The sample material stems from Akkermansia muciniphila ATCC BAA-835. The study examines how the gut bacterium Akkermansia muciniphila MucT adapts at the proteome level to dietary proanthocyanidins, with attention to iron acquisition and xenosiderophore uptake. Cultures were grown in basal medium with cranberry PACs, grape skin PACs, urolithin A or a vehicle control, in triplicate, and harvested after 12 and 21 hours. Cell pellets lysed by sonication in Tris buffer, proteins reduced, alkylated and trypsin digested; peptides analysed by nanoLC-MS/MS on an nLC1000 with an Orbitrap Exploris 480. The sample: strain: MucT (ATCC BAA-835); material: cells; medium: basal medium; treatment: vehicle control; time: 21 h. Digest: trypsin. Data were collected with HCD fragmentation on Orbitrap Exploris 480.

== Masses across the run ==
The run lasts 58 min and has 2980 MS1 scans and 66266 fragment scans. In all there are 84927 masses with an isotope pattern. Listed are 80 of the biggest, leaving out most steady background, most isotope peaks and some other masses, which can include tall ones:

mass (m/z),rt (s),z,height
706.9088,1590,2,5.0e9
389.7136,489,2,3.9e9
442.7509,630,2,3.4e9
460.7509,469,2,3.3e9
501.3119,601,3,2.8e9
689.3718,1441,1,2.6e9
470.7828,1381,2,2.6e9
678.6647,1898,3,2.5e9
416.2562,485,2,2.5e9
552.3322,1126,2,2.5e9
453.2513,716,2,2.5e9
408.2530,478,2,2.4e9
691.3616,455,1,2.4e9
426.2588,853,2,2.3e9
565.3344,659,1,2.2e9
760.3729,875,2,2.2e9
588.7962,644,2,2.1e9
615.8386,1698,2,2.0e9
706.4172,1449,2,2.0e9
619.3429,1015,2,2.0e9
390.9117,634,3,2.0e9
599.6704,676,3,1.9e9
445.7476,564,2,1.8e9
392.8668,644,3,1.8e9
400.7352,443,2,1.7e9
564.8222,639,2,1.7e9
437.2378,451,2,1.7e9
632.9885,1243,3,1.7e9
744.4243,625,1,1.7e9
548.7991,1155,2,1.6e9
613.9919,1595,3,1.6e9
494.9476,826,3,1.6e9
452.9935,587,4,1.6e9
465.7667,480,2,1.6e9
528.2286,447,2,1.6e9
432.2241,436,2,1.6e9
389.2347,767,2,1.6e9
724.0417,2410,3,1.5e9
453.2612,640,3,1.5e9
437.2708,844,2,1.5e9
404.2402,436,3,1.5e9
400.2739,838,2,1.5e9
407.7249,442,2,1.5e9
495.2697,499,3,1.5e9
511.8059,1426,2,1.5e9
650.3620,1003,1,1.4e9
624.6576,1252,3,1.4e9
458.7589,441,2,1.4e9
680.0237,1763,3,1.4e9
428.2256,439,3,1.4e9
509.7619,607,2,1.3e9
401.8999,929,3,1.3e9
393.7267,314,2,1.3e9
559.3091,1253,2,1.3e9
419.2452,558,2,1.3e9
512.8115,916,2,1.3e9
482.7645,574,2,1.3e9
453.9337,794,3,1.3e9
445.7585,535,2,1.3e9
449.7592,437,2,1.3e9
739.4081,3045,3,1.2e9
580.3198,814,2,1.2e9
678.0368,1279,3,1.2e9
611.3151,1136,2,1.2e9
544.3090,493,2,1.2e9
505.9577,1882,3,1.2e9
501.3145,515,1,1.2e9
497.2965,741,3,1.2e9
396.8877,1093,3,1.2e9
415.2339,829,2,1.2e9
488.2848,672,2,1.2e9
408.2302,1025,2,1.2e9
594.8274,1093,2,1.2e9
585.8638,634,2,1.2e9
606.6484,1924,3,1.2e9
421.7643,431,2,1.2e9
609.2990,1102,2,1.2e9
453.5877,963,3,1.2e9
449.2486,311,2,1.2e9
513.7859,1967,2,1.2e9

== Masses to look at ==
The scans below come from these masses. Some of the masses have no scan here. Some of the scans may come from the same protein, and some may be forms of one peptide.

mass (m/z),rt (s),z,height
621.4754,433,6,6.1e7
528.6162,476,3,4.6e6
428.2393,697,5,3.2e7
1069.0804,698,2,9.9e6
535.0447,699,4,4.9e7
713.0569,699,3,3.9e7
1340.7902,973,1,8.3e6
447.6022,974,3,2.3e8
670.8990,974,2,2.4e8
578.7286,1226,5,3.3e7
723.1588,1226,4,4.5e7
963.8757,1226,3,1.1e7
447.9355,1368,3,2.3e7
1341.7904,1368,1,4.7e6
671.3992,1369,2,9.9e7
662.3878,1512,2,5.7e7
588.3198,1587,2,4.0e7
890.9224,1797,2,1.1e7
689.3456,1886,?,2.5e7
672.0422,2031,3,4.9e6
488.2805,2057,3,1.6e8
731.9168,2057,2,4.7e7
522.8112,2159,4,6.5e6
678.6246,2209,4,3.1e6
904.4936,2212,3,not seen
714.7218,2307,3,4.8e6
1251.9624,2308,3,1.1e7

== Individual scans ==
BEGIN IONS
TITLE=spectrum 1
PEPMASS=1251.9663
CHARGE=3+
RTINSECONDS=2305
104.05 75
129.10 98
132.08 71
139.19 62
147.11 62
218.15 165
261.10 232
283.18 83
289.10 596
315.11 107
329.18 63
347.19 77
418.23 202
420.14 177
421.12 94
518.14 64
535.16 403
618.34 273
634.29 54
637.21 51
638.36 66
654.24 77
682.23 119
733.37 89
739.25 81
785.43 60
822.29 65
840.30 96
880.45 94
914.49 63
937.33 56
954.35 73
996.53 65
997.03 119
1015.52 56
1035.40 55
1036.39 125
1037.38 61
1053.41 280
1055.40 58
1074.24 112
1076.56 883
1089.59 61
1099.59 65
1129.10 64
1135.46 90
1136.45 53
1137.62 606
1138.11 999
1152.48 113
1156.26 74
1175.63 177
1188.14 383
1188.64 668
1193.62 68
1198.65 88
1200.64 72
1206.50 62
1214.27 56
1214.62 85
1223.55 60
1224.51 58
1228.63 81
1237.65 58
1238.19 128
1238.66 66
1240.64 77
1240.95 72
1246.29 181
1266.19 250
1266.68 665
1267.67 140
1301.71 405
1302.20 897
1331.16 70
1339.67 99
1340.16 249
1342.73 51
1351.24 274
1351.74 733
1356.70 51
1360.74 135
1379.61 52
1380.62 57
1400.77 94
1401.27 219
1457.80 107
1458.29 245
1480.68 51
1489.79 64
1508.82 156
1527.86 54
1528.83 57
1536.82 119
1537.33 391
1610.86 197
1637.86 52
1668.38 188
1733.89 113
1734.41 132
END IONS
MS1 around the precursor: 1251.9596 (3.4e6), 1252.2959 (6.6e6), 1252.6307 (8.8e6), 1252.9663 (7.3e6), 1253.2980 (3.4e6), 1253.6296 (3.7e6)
Labelled peaks: y22^2+i (1138.11); y26^2+i (1302.20); y10 (1076.56); y27^2+i (1351.74); y23^2+i (1188.64); y25^2+i (1266.68); y22^2 (1137.62); b2 (289.10); y26^2 (1301.71); b4 (535.16); y31^2+i (1537.33); y23^2 (1188.14); b9 (1053.41); y27^2 (1351.24); y6 (618.34); y25^2 (1266.19); b26^2+i (1340.16); y29^2+i (1458.29); a2 (261.10); y28^2+i (1401.27); y4 (418.23); precursor-NH3^3 (1246.29); y11 (1175.63); b3 (420.14); y2 (218.15); y13 (1360.74); b9-NH3 (1036.39); y31^2 (1536.82); y19^2+i (997.03); b5 (682.23); b10 (1152.48); y29^2 (1457.80); b26^2 (1339.67); y1-H2O (129.10); b7 (840.30); y28^2 (1400.77); internal-C(pam)MD (421.12); y8 (880.45); b10-NH3 (1135.46); y7 (733.37); internal-PGK (283.18); b6 (739.25); a5 (654.24); y3 (347.19); M immonium (104.05); b8 (954.35); b26-NH3^2 (1331.16); y19^2 (996.53); b7-H2O (822.29); y22-NH3^2 (1129.10); b4-NH3 (518.14); y14 (1489.79); y3-H2O (329.18); y1 (147.11); b11-NH3 (1206.50); y24^2 (1237.65); b13+i (1380.62); b8-NH3 (937.33); b9-H2O (1035.40); b13 (1379.61); y13-H2O (1342.73)
Assignment: NC(pam)MDFGTNVVAGVTPGKGGQLFEGKVPVFDTVAEAK (moderate)
Protein: Succinate--CoA ligase [ADP-forming] subunit alpha (sucD, B2UMH4), if the peptide is right

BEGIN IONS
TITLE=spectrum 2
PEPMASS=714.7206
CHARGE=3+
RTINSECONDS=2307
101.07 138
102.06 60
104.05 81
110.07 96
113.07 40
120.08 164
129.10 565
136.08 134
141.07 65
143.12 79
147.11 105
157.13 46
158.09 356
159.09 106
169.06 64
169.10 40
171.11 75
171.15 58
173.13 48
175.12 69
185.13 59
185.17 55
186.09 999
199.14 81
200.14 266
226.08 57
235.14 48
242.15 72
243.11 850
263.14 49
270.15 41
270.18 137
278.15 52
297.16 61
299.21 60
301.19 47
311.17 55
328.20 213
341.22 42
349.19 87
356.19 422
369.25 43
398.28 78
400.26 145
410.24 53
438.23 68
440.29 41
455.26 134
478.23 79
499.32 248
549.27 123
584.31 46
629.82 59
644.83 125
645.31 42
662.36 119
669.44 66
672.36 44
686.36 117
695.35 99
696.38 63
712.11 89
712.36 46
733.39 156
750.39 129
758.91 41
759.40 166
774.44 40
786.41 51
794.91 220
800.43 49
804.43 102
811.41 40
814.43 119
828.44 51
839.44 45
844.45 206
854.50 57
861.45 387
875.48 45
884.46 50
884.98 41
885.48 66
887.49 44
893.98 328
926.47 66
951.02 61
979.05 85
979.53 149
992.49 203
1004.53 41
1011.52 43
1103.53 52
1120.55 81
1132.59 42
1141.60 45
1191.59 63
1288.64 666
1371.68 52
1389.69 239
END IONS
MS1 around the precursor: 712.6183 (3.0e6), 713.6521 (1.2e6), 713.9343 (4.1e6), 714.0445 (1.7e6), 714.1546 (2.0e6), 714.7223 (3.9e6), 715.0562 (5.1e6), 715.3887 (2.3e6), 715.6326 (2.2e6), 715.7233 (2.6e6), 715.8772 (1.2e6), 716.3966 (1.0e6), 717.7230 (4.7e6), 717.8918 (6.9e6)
Labelled peaks: b2 (186.09); b3 (243.11); y13 (1288.64); y1-H2O (129.10); b4 (356.19); y9 (861.45); a2 (158.09); y18^2 (893.98); internal-AK (200.14); y14 (1389.69); y16^2 (794.91); a4 (328.20); y17^2 (844.45); y10 (992.49); y15^2 (759.40); y7 (733.39); internal-VAKT (400.26); Q immonium (101.07); internal-GIV (270.18); b5 (455.26); y15-H2O^2 (750.39); y13^2 (644.83); y5 (549.27); y6 (662.36); y1 (147.11); y8 (804.43); y14^2 (695.35); y3 (349.19); internal-VV (199.14); M immonium (104.05); y11 (1120.55); internal-GI-CO (143.12); y4 (478.23); internal-VVAK (398.28); internal-GI (171.11); internal-AGI (242.15); b5-NH3 (438.23); y18-H2O^2+i (885.48); b2-NH3 (169.06); b15-H2O^2 (696.38); y12 (1191.59); internal-PAQ (297.16); E immonium (102.06); internal-VAK (299.21); internal-AL (185.13); internal-VV-CO (171.15); b3-NH3 (226.08); b9 (854.50); y11-NH3 (1103.53); y14-H2O (1371.68); y2 (278.15); internal-AKT (301.19); internal-AL-CO (157.13); internal-GIVV (369.25); internal-AGIV (341.22); internal-TPA (270.15); y18-H2O^2 (884.98); internal-PA (169.10)
Assignment: NAGIVVAKTPAQMGAALAEAMK (very strong)
Protein: Succinate--CoA ligase [ADP-forming] subunit alpha (sucD, B2UMH4)

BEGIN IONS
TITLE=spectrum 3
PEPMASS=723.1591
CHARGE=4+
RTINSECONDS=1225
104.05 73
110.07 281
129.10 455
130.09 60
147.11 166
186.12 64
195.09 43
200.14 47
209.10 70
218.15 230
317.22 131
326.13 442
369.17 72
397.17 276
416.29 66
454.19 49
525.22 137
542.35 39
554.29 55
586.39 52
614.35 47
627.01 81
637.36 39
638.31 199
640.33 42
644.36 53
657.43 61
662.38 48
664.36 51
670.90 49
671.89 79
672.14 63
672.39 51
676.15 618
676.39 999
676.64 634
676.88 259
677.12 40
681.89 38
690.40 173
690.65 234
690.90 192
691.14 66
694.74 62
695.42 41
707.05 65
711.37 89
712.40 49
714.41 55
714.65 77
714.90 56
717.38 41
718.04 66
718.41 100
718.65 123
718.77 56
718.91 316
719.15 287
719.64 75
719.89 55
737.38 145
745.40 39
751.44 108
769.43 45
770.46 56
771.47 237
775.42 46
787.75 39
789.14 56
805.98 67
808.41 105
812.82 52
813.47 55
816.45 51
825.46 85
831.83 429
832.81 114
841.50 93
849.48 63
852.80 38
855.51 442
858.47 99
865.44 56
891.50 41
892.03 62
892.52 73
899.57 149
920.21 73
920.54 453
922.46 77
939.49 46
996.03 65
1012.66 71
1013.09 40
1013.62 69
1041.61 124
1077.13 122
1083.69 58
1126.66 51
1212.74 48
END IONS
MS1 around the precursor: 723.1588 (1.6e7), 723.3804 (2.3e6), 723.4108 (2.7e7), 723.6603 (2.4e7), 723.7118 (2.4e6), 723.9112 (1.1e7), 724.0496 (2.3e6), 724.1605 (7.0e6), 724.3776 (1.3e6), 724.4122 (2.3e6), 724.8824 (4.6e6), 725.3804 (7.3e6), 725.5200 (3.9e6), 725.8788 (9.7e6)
Labelled peaks: y1-H2O (129.10); y19^2 (920.54); b3 (326.13); y28^3 (855.51); y27^3 (831.83); precursor-NH3^4 (718.91); precursor-NH3^4+i (719.15); H immonium (110.07); b4 (397.17); y8 (771.47); y30^4+i (690.65); y2 (218.15); b7 (638.31); y30^4+2i (690.90); y30^4 (690.40); y1 (147.11); y9 (899.57); b8 (737.38); b6 (525.22); y3 (317.22); y22^2 (1041.61); precursor-H2O^4 (718.65); y23^2 (1077.13); y24^3 (751.44); b9 (808.41); y23^3 (718.41); b28^3 (858.47); y17^2 (841.50); b17^2 (711.37); b27^3 (825.46); b11 (922.46); y30^3 (920.21); M immonium (104.05); a4 (369.17); y10 (1012.66); internal-HA (209.10); y16^2 (805.98); y4 (416.29); y30^4+3i (691.14); b23^3 (707.05); b22^2 (996.03); internal-GK (186.12); y22^3 (694.74); y18^2 (892.03); y7 (657.43); y1-NH3 (130.09); y11 (1083.69); y25^3 (789.14); b10 (865.44); y15^2 (770.46); b13^2 (554.29); y26^3 (812.82); y6 (586.39); b22^3 (664.36); y24^2 (1126.66); y13^2 (670.90); b5 (454.19); y13-NH3^2 (662.38); y12 (1212.74); y2-H2O (200.14); b18^2 (775.42); b21^2 (939.49); internal-GH (195.09); b15^2 (640.33); b29^3 (891.50); y21^2 (1013.09); b26^3 (787.75); y11^2 (542.35)
Assignment: MGHAGAIVAGGKGTAAAKQEALKNAGIVVAK (very strong)
Protein: Succinate--CoA ligase [ADP-forming] subunit alpha (sucD, B2UMH4)

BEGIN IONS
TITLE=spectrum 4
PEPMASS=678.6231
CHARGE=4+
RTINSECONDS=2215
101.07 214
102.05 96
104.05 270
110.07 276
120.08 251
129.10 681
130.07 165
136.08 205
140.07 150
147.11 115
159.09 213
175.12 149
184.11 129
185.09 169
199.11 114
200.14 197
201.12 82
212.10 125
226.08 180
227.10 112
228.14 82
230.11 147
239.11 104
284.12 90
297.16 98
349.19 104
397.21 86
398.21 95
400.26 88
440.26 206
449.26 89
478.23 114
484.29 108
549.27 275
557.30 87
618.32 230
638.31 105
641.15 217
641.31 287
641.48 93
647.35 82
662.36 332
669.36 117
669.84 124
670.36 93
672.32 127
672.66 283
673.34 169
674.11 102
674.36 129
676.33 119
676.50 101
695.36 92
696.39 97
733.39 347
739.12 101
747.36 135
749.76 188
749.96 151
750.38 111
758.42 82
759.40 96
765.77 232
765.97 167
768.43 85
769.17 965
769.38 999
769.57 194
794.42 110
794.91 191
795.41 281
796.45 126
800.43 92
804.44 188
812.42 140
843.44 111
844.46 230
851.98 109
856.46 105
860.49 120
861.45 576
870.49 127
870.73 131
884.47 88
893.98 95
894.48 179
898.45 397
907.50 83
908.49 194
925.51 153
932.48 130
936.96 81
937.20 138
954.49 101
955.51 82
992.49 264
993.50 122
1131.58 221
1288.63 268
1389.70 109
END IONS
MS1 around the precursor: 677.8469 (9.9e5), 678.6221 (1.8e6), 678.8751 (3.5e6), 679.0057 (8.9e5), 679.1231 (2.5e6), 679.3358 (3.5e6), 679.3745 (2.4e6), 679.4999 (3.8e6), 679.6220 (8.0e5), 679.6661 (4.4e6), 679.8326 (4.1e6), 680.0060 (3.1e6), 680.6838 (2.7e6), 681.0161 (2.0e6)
Compared with scan 2, this peptide measures about 569.32 Da heavier. The peaks in common include that scan's y9, y10, y13, y14, y15^2, y16^2, y17^2 and y18^2. Moved by the same mass: that scan's b3 to 812.42 (b8 here), b4 to 925.51 (b9 here).
Labelled peaks: y1-H2O (129.10); y9 (861.45); y7 (733.39); y6 (662.36); b8-NH3 (795.41); y5 (549.27); M immonium (104.05); y13 (1288.63); y10 (992.49); y17^2 (844.46); a1 (101.07); b9-NH3 (908.49); y16^2 (794.91); y8 (804.44); y18^2+i (894.48); b9 (925.51); a2 (230.11); b8 (812.42); precursor-NH3^4 (674.36); b16^2 (796.45); b17^2 (860.49); y1 (147.11); y4 (478.23); y15-H2O^2 (750.38); y9-H2O (843.44); b8-H2O (794.42); y14 (1389.70); b17-NH3^2 (851.98); y3 (349.19); precursor-H2O^4 (674.11); internal-PAQ (297.16); y15^2 (759.40); E immonium (102.05); y18^2 (893.98); b8-NH3^2 (398.21); internal-VAKT (400.26); b9-H2O (907.50)
Assignment: QEALKNAGIVVAKTPAQMGAALAEAMK (very strong)
Protein: Succinate--CoA ligase [ADP-forming] subunit alpha (sucD, B2UMH4)

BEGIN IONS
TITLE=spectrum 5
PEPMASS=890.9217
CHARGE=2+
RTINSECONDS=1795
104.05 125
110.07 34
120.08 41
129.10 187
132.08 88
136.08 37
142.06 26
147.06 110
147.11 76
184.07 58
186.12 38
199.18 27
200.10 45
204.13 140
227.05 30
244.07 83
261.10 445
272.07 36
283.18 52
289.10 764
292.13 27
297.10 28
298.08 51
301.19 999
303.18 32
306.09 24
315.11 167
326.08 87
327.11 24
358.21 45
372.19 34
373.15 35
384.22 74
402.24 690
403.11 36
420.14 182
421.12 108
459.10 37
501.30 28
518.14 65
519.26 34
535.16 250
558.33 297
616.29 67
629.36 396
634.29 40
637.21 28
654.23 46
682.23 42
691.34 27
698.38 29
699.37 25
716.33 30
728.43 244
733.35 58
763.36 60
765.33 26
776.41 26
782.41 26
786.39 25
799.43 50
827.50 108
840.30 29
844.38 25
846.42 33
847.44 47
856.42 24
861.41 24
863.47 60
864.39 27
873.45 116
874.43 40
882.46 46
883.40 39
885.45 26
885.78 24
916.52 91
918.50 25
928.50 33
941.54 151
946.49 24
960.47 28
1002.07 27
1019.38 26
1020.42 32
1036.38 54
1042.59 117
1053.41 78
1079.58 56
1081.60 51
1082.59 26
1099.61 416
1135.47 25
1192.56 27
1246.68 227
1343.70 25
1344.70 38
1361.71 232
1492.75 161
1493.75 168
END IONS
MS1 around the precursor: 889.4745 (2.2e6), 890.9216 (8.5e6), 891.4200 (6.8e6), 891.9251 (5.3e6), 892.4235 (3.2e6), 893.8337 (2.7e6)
Labelled peaks: y3 (301.19); b2 (289.10); y4 (402.24); a2 (261.10); y12 (1099.61); y7 (629.36); y6 (558.33); b4 (535.16); y8 (728.43); y14 (1361.71); y13 (1246.68); y1-H2O (129.10); b3 (420.14); y15+i (1493.75); y15 (1492.75); y10 (941.54); y2 (204.13); M immonium (104.05); y11 (1042.59); internal-C(pam)MD (421.12); y9 (827.50); b9 (1053.41); y1 (147.11); y4-H2O (384.22); b4-NH3 (518.14); b9-NH3 (1036.38); y3-H2O (283.18); y12-H2O (1081.60); b5 (682.23); F immonium (120.08); y14-H2O+i (1344.70); y2-H2O (186.12); b3-NH3 (403.11); b2-NH3 (272.07); internal-GTNV (372.19); b7 (840.30); y5 (501.30); y12-NH3 (1082.59); y14-H2O (1343.70); internal-C(pam)M (306.09)
Assignment: NC(pam)MDFGTNVVAGVTPGK (moderate)
Protein: Succinate--CoA ligase [ADP-forming] subunit alpha (sucD, B2UMH4), if the peptide is right

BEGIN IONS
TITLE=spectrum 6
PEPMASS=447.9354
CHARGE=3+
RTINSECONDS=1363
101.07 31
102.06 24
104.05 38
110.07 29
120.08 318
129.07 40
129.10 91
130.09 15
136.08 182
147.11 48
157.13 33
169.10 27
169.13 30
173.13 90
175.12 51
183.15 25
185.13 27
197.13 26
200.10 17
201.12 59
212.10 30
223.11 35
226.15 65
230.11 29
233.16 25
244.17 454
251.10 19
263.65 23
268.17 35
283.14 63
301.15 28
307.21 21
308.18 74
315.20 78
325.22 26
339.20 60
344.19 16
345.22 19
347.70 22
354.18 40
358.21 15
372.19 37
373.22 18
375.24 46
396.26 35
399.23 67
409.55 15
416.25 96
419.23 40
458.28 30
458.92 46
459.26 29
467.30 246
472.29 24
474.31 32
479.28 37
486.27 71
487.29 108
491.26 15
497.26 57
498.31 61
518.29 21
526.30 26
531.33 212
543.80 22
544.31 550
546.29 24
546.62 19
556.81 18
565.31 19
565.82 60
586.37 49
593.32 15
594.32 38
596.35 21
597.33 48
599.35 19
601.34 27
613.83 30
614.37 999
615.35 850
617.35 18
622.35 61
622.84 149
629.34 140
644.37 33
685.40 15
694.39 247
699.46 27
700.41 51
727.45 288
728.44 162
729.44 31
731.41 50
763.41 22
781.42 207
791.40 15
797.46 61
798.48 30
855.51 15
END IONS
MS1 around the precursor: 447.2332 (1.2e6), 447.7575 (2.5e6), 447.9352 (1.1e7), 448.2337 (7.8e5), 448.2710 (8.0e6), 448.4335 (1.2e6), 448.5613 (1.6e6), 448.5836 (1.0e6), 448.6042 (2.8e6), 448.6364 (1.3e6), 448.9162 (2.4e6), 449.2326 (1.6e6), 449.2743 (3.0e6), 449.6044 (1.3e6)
Labelled peaks: b6 (614.37); y7 (615.35); y6 (544.31); y2 (244.17); F immonium (120.08); b7 (727.45); b5 (467.30); y5 (487.29); y4 (416.25); y1-H2O (129.10); y3 (315.20); y7^2 (308.18); internal-PVAAF (486.27); b2 (226.15); internal-PVAA (339.20); a6 (586.37); y1 (147.11); b6-NH3 (597.33); internal-AG (129.07); internal-PVA (268.17); b4 (396.26); internal-IA-CO (157.13); internal-AG-CO (101.07); internal-PV-CO (169.13); internal-GAT-H2O (212.10); b8 (798.48); internal-GAT (230.11); internal-AGAT (301.15); a7 (699.46); internal-IA (185.13); internal-AP (169.10); internal-PV (197.13); y6-H2O (526.30); b3 (325.22); y6-H2O^2 (263.65); b3-H2O (307.21); b6-H2O (596.35); internal-PVAAFI (599.35); internal-AGA (200.10); b9 (855.51); y1-NH3 (130.09)
Assignment: KPVAAFIAGATAPK (very strong)
Protein: Succinate--CoA ligase [ADP-forming] subunit alpha (sucD, B2UMH4)

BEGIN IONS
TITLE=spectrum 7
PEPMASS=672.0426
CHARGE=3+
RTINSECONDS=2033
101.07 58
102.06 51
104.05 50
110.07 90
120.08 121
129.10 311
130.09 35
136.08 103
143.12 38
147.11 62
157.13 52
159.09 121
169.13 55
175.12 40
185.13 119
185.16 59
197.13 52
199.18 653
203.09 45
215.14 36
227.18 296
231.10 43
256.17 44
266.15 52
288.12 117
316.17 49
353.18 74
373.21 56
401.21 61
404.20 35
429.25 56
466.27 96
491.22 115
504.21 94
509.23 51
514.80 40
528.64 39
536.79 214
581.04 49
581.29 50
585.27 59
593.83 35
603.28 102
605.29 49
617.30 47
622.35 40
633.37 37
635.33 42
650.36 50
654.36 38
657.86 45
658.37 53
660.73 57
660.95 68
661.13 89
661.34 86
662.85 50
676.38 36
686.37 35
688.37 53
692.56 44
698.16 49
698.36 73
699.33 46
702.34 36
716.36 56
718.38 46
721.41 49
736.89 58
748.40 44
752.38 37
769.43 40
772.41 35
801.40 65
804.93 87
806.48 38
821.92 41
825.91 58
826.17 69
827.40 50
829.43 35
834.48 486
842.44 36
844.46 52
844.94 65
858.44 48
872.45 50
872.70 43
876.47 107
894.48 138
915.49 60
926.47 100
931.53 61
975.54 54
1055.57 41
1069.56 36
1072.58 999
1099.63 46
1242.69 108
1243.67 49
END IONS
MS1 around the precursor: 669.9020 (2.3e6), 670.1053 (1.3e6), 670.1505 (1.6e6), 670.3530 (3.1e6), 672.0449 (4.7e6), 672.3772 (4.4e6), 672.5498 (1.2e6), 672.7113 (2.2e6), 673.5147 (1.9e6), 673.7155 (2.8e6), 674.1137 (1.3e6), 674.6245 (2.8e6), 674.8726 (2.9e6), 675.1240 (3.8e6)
Labelled peaks: y9 (1072.58); a2 (199.18); y1-H2O (129.10); b2 (227.18); y9^2 (536.79); y16^2 (894.48); internal-TEG (288.12); y11 (1242.69); y7 (876.47); y15^2 (844.94); y1 (147.11); internal-ITEG (401.21); y13^2 (736.89); Q immonium (101.07); b4 (429.25); y8 (975.54); E immonium (102.06); M immonium (104.05); internal-IVC (316.17); y6 (748.40); y5 (633.37); y1-NH3 (130.09); y12^2 (686.37)
Assignment: LIVCITEGIPVQDMQKVK (very strong)
Protein: Succinate--CoA ligase [ADP-forming] subunit alpha (sucD, B2UMH4)

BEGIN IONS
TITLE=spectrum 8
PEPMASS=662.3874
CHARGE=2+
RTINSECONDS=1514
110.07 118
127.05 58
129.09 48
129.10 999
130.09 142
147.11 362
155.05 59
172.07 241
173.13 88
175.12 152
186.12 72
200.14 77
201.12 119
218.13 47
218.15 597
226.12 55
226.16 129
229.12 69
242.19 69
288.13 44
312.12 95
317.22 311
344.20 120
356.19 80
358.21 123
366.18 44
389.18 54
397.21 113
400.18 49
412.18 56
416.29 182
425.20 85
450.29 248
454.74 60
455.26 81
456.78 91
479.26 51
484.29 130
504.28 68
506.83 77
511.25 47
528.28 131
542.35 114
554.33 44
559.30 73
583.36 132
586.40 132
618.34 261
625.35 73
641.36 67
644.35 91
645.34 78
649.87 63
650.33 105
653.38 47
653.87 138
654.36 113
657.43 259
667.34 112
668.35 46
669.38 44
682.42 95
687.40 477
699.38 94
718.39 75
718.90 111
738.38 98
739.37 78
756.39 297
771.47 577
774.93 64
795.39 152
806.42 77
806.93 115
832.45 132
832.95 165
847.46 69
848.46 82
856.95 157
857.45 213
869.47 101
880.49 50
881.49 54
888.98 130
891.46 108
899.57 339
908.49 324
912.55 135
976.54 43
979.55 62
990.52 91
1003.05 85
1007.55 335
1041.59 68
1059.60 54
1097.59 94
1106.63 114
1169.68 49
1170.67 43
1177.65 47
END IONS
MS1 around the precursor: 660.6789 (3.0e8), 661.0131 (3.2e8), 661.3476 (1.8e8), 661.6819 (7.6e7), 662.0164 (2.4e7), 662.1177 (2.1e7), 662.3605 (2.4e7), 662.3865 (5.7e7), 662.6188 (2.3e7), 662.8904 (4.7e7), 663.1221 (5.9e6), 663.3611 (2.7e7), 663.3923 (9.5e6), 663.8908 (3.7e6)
Relative to scan 3, this peptide measures about 1565.85 Da lighter. The peaks in common include that scan's y2, y3, y4, y6, y7, y8, y9 and y11^2.
Labelled peaks: y1-H2O (129.10); y2 (218.15); y8 (771.47); y1 (147.11); y9 (899.57); b10 (1007.55); b9 (908.49); y3 (317.22); y7 (657.43); y9^2 (450.29); y4 (416.29); b8 (795.39); y1-NH3 (130.09); precursor-NH3^2 (653.87); y6 (586.40); y2-NH3 (201.12); y11^2 (542.35); b11 (1106.63); a4 (397.21); b6 (667.34); b9-NH3 (891.46); b7 (738.38); b3 (312.12); b10-NH3 (990.52); b4 (425.20); internal-NAGI (356.19); y2-H2O (200.14); y10^2 (506.83); internal-LK (242.19); b10^2 (504.28); b9^2 (454.74); a9+i (881.49); a9 (880.49); precursor-H2O^2 (653.38); b12 (1177.65)
Assignment: (pyro)-QEALKNAGIVVAK (very strong)
Protein: Succinate--CoA ligase [ADP-forming] subunit alpha (sucD, B2UMH4)
Probably mixed in: KGENVIDILDLHEKEPKPVRGMK [z=4] - b2 (186.12); b5 (528.28); b6 (641.36); y6 (687.40); b7 (756.39); b8 (869.47); y8 (912.55); y9 (1041.59); b10 (1097.59); y10 (1169.68)

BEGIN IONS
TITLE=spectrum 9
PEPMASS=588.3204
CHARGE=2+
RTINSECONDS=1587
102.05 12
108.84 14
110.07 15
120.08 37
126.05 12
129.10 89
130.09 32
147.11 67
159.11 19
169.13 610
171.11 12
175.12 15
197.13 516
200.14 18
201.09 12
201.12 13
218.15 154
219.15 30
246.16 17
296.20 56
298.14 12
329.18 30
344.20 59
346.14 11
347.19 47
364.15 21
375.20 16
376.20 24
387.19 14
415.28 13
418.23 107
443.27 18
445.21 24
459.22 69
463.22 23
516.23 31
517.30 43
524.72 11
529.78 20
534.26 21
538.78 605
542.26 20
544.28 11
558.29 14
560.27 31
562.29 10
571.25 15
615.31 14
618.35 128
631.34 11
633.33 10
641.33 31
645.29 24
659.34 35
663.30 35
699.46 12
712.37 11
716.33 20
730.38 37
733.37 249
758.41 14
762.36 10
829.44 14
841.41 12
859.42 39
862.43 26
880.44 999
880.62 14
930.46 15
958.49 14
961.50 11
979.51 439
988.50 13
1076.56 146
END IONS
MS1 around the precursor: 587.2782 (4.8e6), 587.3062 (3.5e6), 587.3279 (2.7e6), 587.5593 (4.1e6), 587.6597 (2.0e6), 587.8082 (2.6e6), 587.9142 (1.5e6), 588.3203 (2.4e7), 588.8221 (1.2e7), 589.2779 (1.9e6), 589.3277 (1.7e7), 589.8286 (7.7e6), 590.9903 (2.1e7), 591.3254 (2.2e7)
Labelled peaks: y8 (880.44); a2 (169.13); y10^2 (538.78); b2 (197.13); y9 (979.51); y7 (733.37); y2 (218.15); y10 (1076.56); y6 (618.35); y4 (418.23); y1-H2O (129.10); internal-PVFD (459.22); y1 (147.11); internal-PVF (344.20); b3 (296.20); y3 (347.19); y5 (517.30); F immonium (120.08); b6 (659.34); y1-NH3 (130.09); internal-PVFDT (560.27); b6-H2O (641.33); y3-H2O (329.18); y8-H2O (862.43); internal-VFDT (463.22); internal-FDT (364.15); y10-H2O^2 (529.78); b4 (443.27); y2-H2O (200.14); internal-DTVA (387.19); b8 (829.44); b7 (758.41); b9 (958.49); b5 (558.29); y2-NH3 (201.12); E immonium (102.05); internal-AE (201.09); internal-VA (171.11); y9-H2O (961.50); internal-FDT-H2O (346.14); a6 (631.34)
Assignment: VPVFDTVAEAK (very strong)
Protein: Succinate--CoA ligase [ADP-forming] subunit alpha (sucD, B2UMH4)

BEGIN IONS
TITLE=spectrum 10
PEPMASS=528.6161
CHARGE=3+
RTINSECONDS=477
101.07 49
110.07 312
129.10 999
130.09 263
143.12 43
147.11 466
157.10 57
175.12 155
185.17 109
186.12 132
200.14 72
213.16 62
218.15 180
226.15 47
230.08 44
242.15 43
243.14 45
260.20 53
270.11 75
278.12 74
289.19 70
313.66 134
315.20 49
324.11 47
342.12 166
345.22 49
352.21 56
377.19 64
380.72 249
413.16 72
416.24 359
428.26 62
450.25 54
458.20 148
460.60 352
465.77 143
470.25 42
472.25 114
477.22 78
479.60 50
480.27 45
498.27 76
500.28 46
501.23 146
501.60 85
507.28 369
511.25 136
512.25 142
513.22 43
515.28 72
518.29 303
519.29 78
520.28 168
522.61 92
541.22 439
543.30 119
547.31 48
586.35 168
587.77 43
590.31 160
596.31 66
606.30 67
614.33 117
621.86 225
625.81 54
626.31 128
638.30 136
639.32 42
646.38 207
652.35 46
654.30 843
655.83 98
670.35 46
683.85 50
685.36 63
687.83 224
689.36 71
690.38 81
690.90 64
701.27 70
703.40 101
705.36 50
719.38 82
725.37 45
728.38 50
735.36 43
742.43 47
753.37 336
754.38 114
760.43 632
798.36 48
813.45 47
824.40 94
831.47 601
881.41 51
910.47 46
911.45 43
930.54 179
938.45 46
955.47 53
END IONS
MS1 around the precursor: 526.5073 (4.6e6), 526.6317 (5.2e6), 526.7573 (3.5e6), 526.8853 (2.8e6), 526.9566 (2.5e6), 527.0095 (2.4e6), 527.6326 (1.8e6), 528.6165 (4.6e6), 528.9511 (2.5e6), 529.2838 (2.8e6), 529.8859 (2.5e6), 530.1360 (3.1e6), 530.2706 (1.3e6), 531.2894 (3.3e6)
Labelled peaks: y1-H2O (129.10); b7 (654.30); y9 (760.43); y10 (831.47); y1 (147.11); b6 (541.22); precursor-CH4SO^3 (507.28); y10^2 (416.24); y16^3 (460.60); b8 (753.37); H immonium (110.07); y6 (518.29); y1-NH3 (130.09); y9^2 (380.72); y15^2 (621.86); y2 (218.15); y11 (930.54); y14^2 (586.35); b3 (342.12); b7-CH4SO (590.31); y11^2 (465.77); internal-GK (186.12); a7 (626.31); internal-IV-CO (185.17); b9 (824.40); precursor-H2O^3 (522.61); b6-CH4SO (477.22); b3-CH4SO (278.12); y2-H2O (200.14); b4 (413.16); y3 (289.19); b8^2 (377.19); internal-IV (213.16); y8^2 (352.21); b16^2 (683.85); y17^3 (479.60); b3-H2O (324.11); y10-H2O (813.45); b11 (938.45); y6-H2O (500.28); internal-GGK (243.14); b8-H2O (735.36); internal-GAI (242.15); b15-H2O^2 (639.32)
Assignment: M(ox)GHAGAIVAGGKGTAAAK (very strong)
Protein: Succinate--CoA ligase [ADP-forming] subunit alpha (sucD, B2UMH4)

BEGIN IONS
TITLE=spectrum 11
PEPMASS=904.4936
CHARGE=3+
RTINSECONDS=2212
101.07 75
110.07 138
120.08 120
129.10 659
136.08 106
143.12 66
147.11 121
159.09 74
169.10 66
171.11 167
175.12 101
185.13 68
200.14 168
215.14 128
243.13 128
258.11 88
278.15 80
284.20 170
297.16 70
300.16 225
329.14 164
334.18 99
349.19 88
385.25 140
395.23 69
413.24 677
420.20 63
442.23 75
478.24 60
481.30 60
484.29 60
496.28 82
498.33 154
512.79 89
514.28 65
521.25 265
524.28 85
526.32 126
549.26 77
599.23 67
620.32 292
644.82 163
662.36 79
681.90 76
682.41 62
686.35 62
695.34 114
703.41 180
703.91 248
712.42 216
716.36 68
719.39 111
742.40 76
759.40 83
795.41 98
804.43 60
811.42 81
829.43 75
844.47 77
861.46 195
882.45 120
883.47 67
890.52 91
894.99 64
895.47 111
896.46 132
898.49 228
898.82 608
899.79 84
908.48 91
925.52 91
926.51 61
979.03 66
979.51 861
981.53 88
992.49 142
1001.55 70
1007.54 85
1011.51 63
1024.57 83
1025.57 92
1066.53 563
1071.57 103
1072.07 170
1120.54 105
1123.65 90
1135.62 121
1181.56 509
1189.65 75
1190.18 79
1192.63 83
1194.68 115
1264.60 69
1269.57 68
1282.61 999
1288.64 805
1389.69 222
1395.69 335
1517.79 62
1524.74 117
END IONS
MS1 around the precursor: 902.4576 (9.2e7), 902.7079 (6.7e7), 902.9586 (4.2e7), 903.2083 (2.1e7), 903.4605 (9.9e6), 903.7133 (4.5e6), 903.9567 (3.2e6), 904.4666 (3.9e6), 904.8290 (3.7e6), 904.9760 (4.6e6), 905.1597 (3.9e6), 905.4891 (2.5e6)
Same neutral mass as scan 4, in a different charge state and at about the same time. The peaks in common include that scan's y5, y6, y8, y9, y10, y13, y14 and y15^2.
Labelled peaks: y13 (1288.64); y1-H2O (129.10); precursor-NH3^3 (898.82); b14-NH3^2 (703.91); precursor-H2O^3 (898.49); y14 (1389.69); b14^2 (712.42); y9 (861.46); b14-H2O^2 (703.41); y22^2+i (1072.07); b3 (329.14); y13^2 (644.82); y10 (992.49); y1 (147.11); y23^2 (1135.62); b12 (1194.68); y14^2 (695.34); y11 (1120.54); y22^2 (1071.57); b6-NH3^2 (334.18); b8-NH3 (795.41); b21^2 (1025.57); b9 (925.52); b9-NH3 (908.48); b11 (1123.65); b10^2 (512.79); y3 (349.19); b20-NH3^2 (981.53); b2 (258.11); b10-NH3 (1007.54); b10 (1024.57); y15^2 (759.40); y2 (278.15); y6 (662.36); y5 (549.26); b4 (442.23); a1 (101.07); internal-PAQ (297.16); y7-NH3 (716.36); y20^2 (979.03); y15 (1517.79); y14-H2O^2 (686.35); y8 (804.43); y4 (478.24)
Assignment: QEALKNAGIVVAKTPAQMGAALAEAMK (very strong)
Protein: Succinate--CoA ligase [ADP-forming] subunit alpha (sucD, B2UMH4)
Probably mixed in: IGIEITDSPYVVTNMR [z=2] - b2 (171.11); y1 (175.12); b3 (284.20); b4 (413.24); y3 (420.20); y4 (521.25); b5 (526.32); y5 (620.32); y6 (719.39); b7 (742.40); b8 (829.43); y7 (882.45); y8 (979.51); y9 (1066.53); y10 (1181.56); y11 (1282.61); y12 (1395.69); y13 (1524.74)

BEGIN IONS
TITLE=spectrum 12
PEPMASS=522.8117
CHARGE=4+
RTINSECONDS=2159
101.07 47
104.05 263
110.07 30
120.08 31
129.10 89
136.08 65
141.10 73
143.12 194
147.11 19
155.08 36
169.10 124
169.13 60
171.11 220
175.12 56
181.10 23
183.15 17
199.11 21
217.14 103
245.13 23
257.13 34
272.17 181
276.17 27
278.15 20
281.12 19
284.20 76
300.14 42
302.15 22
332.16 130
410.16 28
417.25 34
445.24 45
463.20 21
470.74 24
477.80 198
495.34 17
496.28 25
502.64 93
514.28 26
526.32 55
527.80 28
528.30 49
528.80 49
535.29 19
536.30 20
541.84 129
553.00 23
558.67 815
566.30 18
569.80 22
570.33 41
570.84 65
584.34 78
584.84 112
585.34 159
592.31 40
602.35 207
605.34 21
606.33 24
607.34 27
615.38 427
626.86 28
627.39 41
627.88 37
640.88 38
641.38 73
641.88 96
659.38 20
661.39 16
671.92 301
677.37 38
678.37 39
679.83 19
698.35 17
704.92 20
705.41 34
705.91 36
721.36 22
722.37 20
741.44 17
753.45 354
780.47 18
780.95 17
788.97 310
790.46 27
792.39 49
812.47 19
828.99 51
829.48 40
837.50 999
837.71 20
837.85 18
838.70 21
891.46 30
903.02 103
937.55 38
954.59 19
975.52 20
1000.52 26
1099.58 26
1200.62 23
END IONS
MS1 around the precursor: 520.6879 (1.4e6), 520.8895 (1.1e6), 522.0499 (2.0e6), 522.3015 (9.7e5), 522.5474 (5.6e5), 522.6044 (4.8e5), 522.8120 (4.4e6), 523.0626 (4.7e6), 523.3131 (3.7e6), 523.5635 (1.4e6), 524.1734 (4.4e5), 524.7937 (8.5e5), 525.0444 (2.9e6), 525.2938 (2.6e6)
Labelled peaks: y15^2 (837.50); y15^3 (558.67); y11^2 (615.38); y13^2 (753.45); y14^2 (788.97); y12^2 (671.92); M immonium (104.05); b2 (171.11); y16^3 (602.35); y9^2 (477.80); a2 (143.12); internal-PAY (332.16); y10^2 (541.84); internal-PA (169.10); internal-IM-CO (217.14); y16^2 (903.02); y13^3 (502.64); b3 (284.20); internal-PA-CO (141.10); Y immonium (136.08); y1 (175.12); y14^3 (526.32); y15-NH3^2 (828.99); internal-PAYI (445.24); internal-MPA (300.14); y6-NH3 (627.39); internal-PAYIF (592.31); y9-NH3 (937.55); internal-PG (155.08); F immonium (120.08); b11-H2O^2 (607.34); internal-FK (276.17); internal-IM (245.13); internal-GIM (302.15); internal-MPAY (463.20); y9 (954.59)
Assignment: IGIMPAYIFKPGRIGIVSR (very strong)
Protein: Succinate--CoA ligase [ADP-forming] subunit alpha (sucD, B2UMH4)

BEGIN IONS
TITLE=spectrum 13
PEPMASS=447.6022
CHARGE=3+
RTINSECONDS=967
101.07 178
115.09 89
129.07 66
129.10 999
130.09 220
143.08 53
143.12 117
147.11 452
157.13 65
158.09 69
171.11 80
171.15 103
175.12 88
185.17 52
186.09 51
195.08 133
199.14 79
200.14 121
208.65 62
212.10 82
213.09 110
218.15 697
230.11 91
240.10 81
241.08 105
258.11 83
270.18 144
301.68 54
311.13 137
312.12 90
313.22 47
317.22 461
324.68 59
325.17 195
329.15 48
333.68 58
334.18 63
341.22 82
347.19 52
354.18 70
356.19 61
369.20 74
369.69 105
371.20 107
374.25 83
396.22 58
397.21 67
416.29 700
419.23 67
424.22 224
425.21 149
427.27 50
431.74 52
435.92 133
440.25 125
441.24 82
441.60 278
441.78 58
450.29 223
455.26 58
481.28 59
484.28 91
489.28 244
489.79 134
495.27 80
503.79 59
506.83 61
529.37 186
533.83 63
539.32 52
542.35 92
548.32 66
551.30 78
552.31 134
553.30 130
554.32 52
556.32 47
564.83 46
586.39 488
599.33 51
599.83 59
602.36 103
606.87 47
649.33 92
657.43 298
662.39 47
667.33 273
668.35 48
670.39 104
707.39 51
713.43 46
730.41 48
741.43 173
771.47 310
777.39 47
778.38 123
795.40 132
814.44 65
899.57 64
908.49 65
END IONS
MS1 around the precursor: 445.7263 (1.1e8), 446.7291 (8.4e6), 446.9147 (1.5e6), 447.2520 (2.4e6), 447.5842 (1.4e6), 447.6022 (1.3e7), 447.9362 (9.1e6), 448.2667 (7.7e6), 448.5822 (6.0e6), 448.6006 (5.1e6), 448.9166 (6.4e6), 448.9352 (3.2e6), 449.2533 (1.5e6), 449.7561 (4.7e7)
Compared with scan 8, the neutral mass is about 17.02 Da heavier. Shared peaks include that scan's y4, y6, y7, y8, y9, y9^2, y10^2 and y11^2. Shifted by that mass: that scan's b3 to 329.15.
Labelled peaks: y1-H2O (129.10); y4 (416.29); y2 (218.15); y6 (586.39); y3 (317.22); y1 (147.11); y8 (771.47); y7 (657.43); precursor-H2O^3 (441.60); b6-NH3 (667.33); b4-H2O (424.22); y9^2 (450.29); y1-NH3 (130.09); y5 (529.37); a1 (101.07); b4-NH3 (425.21); internal-GIV (270.18); b3-H2O (311.13); b5-H2O (552.31); b8-NH3 (795.40); b5-NH3 (553.30); y2-H2O (200.14); internal-GI-CO (143.12); b2-NH3 (241.08); b7-NH3^2 (369.69); internal-VV-CO (171.15); y11^2 (542.35); a2 (230.11); b3-NH3 (312.12); b2 (258.11); internal-AGIV (341.22); b2-H2O (240.10); internal-GI (171.11); internal-VV (199.14); b7-H2O^2 (369.20); internal-NA-CO (158.09); internal-AG (129.07); b9-NH3 (908.49); y9 (899.57); b6-NH3^2 (334.18); y11-NH3^2 (533.83); y4^2 (208.65); y10^2 (506.83); internal-NAGI (356.19); b10-H2O^2 (503.79); b6-H2O^2 (333.68); y9-NH3^2 (441.78); internal-NA (186.09); internal-ALKN (427.27); b3 (329.15); y12^2 (606.87); internal-ALK (313.22)
Assignment: QEALKNAGIVVAK (very strong)
Protein: Succinate--CoA ligase [ADP-forming] subunit alpha (sucD, B2UMH4)

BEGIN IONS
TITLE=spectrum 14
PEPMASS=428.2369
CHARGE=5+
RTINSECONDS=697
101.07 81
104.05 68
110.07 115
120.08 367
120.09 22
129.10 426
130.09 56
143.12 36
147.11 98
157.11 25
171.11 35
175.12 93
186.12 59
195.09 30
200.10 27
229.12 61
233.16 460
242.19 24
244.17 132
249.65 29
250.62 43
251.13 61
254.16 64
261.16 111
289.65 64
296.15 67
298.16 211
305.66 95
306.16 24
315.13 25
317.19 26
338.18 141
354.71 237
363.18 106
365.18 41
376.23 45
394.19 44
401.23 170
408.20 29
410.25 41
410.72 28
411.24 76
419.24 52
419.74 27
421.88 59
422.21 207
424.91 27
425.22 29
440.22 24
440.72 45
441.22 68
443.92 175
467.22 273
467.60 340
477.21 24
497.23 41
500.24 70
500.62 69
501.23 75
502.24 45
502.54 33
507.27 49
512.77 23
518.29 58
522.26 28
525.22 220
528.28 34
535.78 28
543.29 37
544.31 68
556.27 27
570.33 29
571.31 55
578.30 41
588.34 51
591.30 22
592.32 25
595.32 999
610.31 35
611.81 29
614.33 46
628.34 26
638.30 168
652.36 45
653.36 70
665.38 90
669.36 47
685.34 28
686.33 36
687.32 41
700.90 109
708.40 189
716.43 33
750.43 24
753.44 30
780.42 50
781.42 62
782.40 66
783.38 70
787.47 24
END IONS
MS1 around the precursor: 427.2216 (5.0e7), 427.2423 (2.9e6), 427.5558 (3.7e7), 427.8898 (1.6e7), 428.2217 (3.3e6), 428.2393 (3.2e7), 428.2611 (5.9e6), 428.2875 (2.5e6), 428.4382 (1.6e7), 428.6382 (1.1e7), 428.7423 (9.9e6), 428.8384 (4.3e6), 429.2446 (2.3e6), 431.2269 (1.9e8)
Compared with scan 3, this peptide measures about 752.46 Da lighter. Shared peaks include scan 3's b6, b7 and y1. Moved by the same mass, divided by the ion's charge: scan 3's y19^2 to 544.31 (y11^2 here), y22^2 to 665.38 (y14^2 here), y22^3 to 443.92 (y14^3 here), y23^2 to 700.90 (y15^2 here), y23^3 to 467.60 (y15^3 here).
Labelled peaks: y1-H2O (129.10); y15^3 (467.60); b6 (525.22); y14^3 (443.92); b7 (638.30); H immonium (110.07); y15^2 (700.90); y1 (147.11); y14^2 (665.38); Q immonium (101.07); y16^3 (500.62); M immonium (104.05); y11^2 (544.31); y1-NH3 (130.09); y5-NH3 (571.31); y5 (588.34); a6 (497.23); a7 (610.31); y6 (716.43); y5-H2O (570.33); y13^3 (424.91); internal-AGA (200.10); y7 (787.47); y2-H2O (242.19); y16^2 (750.43)
Assignment: MGHAGAIVAGGKGTAAAKQEALK (very strong)
Protein: Succinate--CoA ligase [ADP-forming] subunit alpha (sucD, B2UMH4)
Probably mixed in: RPFPPGQHGMR [z=3] - y1 (175.12); b2 (254.16); y3 (363.18); b3 (401.23); y4 (500.24); b6 (652.36); b7 (780.42)

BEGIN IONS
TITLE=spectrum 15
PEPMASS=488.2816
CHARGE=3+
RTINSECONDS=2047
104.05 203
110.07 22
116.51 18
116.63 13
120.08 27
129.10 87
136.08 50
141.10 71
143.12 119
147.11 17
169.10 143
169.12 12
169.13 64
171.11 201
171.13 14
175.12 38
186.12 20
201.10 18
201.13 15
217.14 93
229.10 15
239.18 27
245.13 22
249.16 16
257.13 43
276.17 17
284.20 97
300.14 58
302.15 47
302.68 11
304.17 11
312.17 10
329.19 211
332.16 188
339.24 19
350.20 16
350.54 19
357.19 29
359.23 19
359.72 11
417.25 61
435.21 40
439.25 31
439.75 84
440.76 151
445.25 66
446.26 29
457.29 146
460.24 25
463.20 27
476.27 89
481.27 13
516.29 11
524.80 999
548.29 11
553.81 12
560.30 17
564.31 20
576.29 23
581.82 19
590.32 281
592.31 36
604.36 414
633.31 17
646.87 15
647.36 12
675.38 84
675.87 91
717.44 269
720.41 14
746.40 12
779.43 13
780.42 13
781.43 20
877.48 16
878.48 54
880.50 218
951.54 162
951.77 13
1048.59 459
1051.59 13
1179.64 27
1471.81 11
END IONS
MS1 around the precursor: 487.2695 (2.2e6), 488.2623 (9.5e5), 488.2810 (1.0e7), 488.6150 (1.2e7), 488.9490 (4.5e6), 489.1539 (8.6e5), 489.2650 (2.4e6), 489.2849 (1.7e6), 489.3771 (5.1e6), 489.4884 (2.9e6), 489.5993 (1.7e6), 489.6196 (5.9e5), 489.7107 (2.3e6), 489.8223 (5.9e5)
Relative to scan 12, the neutral mass is about 625.39 Da lighter. Recurring here: that scan's b2, b3 and y1. Moved by the same mass, divided by the ion's charge: scan 12's y9 to 329.19 (y3 here), y11^2 to 302.68 (y5^2 here), y12^2 to 359.23 (y6^2 here), y13^2 to 440.76 (y7^2 here), y14^2 to 476.27 (y8^2 here).
Labelled peaks: y9^2 (524.80); y9 (1048.59); y5 (604.36); y10^2 (590.32); y6 (717.44); y7 (880.50); y3 (329.19); M immonium (104.05); b2 (171.11); internal-PAY (332.16); y8 (951.54); y7^2 (440.76); y4 (457.29); internal-PA (169.10); a2 (143.12); b3 (284.20); internal-IM-CO (217.14); y12^2+i (675.87); y8^2 (476.27); y12^2 (675.38); internal-PA-CO (141.10); internal-PAYI (445.25); internal-MPA (300.14); Y immonium (136.08); internal-GIM (302.15); y1 (175.12); internal-PAYIF (592.31); F immonium (120.08); internal-MPAY (463.20); y10 (1179.64); internal-IM (245.13); y6^2 (359.23); internal-MP-CO (201.10); internal-FK (276.17); internal-MP (229.10); internal-PAYIFK (720.41); b7 (746.40); y5^2 (302.68); y9-NH3^2 (516.29); y3-NH3 (312.17)
Assignment: IGIMPAYIFKPGR (very strong)
Protein: Succinate--CoA ligase [ADP-forming] subunit alpha (sucD, B2UMH4)

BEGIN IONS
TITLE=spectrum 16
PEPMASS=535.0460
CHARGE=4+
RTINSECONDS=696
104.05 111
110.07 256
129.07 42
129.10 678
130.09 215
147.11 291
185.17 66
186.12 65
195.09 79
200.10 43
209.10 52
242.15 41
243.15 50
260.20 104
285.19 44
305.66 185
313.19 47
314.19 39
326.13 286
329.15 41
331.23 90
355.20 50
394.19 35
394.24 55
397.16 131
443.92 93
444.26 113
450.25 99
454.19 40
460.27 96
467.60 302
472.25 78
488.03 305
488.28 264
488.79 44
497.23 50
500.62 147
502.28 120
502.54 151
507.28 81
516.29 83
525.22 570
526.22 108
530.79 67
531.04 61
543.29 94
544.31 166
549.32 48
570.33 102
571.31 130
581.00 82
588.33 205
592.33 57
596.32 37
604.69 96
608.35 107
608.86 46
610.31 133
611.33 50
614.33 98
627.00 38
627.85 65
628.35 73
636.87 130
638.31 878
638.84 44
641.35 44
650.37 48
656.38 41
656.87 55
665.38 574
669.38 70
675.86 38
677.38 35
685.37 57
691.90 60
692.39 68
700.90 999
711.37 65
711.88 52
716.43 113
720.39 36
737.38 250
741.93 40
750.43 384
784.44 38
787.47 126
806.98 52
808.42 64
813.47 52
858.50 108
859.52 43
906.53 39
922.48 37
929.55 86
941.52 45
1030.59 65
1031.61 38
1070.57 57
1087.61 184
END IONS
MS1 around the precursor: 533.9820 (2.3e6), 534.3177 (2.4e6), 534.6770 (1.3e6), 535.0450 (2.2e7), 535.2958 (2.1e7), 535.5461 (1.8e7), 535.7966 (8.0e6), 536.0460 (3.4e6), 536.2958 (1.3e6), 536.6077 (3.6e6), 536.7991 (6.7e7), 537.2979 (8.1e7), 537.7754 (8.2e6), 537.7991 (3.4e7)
The same neutral mass as scan 14, at another charge and at about the same time. The peaks in common include that scan's y7, y11^2, y14^2, y14^3, y15^2, y15^3, y16^2 and y16^3.
Labelled peaks: y15^2 (700.90); b7 (638.31); y1-H2O (129.10); y14^2 (665.38); b6 (525.22); y16^2 (750.43); y21^4 (488.03); y15^3 (467.60); y1 (147.11); b3 (326.13); y21^4+i (488.28); H immonium (110.07); b8 (737.38); y1-NH3 (130.09); y5 (588.33); y11 (1087.61); y11^2 (544.31); y22^4+i (502.54); y16^3 (500.62); a7 (610.31); b4 (397.16); y5-NH3 (571.31); y13^2 (636.87); y7 (787.47); y22^4 (502.28); y14^3+i (444.26); y6 (716.43); M immonium (104.05); y8 (858.50); y12^2 (608.35); y2 (260.20); y5-H2O (570.33); y4 (460.27); y20^3 (604.69); y14^3 (443.92); y3 (331.23); y9 (929.55); y19^3 (581.00); y10-NH3^2 (507.28); internal-GH (195.09); y13-NH3^2 (628.35); y22^3 (669.38); y15-NH3^2 (692.39); precursor-NH3^4 (530.79); internal-GK (186.12); b17^2 (711.37); y10 (1030.59); b9 (808.42); precursor-NH3^4+i (531.04); y14-NH3^2 (656.87); y7^2 (394.24); internal-HA (209.10); y17^2 (806.98); internal-GGK (243.15); y21^3 (650.37); internal-AGAI (313.19); internal-AGA (200.10); internal-AG (129.07); internal-GAI (242.15); internal-QEA (329.15); y14-H2O^2 (656.38); y16-NH3^2 (741.93); b5 (454.19); y20^2 (906.53); internal-AGGK (314.19)
Assignment: MGHAGAIVAGGKGTAAAKQEALK (very strong)
Protein: Succinate--CoA ligase [ADP-forming] subunit alpha (sucD, B2UMH4)

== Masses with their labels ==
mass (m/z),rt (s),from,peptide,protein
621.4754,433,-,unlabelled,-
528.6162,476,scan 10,M(ox)GHAGAIVAGGKGTAAAK,sucD
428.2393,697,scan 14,MGHAGAIVAGGKGTAAAKQEALK,sucD
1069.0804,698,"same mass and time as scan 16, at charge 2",MGHAGAIVAGGKGTAAAKQEALK,sucD
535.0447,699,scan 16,MGHAGAIVAGGKGTAAAKQEALK,sucD
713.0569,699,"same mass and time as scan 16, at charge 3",MGHAGAIVAGGKGTAAAKQEALK,sucD
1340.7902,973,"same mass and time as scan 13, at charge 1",QEALKNAGIVVAK,sucD
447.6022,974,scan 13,QEALKNAGIVVAK,sucD
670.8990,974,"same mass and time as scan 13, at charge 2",QEALKNAGIVVAK,sucD
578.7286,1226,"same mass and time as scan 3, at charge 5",MGHAGAIVAGGKGTAAAKQEALKNAGIVVAK,sucD
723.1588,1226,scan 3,MGHAGAIVAGGKGTAAAKQEALKNAGIVVAK,sucD
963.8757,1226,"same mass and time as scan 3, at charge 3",MGHAGAIVAGGKGTAAAKQEALKNAGIVVAK,sucD
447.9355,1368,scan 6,KPVAAFIAGATAPK,sucD
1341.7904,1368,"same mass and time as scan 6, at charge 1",KPVAAFIAGATAPK,sucD
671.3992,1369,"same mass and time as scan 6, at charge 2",KPVAAFIAGATAPK,sucD
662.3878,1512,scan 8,(pyro)-QEALKNAGIVVAK,sucD
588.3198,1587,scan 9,VPVFDTVAEAK,sucD
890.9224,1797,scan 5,NC(pam)MDFGTNVVAGVTPGK (uncertain),"sucD, if the peptide is right"
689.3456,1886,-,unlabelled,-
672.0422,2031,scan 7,LIVCITEGIPVQDMQKVK,sucD
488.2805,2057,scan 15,IGIMPAYIFKPGR,sucD
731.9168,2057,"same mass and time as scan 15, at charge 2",IGIMPAYIFKPGR,sucD
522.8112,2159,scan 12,IGIMPAYIFKPGRIGIVSR,sucD
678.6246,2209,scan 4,QEALKNAGIVVAKTPAQMGAALAEAMK,sucD
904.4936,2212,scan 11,QEALKNAGIVVAKTPAQMGAALAEAMK,sucD
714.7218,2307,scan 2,NAGIVVAKTPAQMGAALAEAMK,sucD
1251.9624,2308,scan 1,NC(pam)MDFGTNVVAGVTPGKGGQLFEGKVPVFDTVAEAK (uncertain),"sucD, if the peptide is right"

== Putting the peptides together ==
- Scans 2, 3, 4, 6, 7, 8, 9, 10, 11, 12, 13, 14, 15 and 16: 11 peptides of Succinate--CoA ligase [ADP-forming] subunit alpha (sucD, B2UMH4). These scans cover residues 52-62, 93-110, 137-155, 230-243 and 247-291 of its 295 residues. Scans 1 and 5 may belong here too.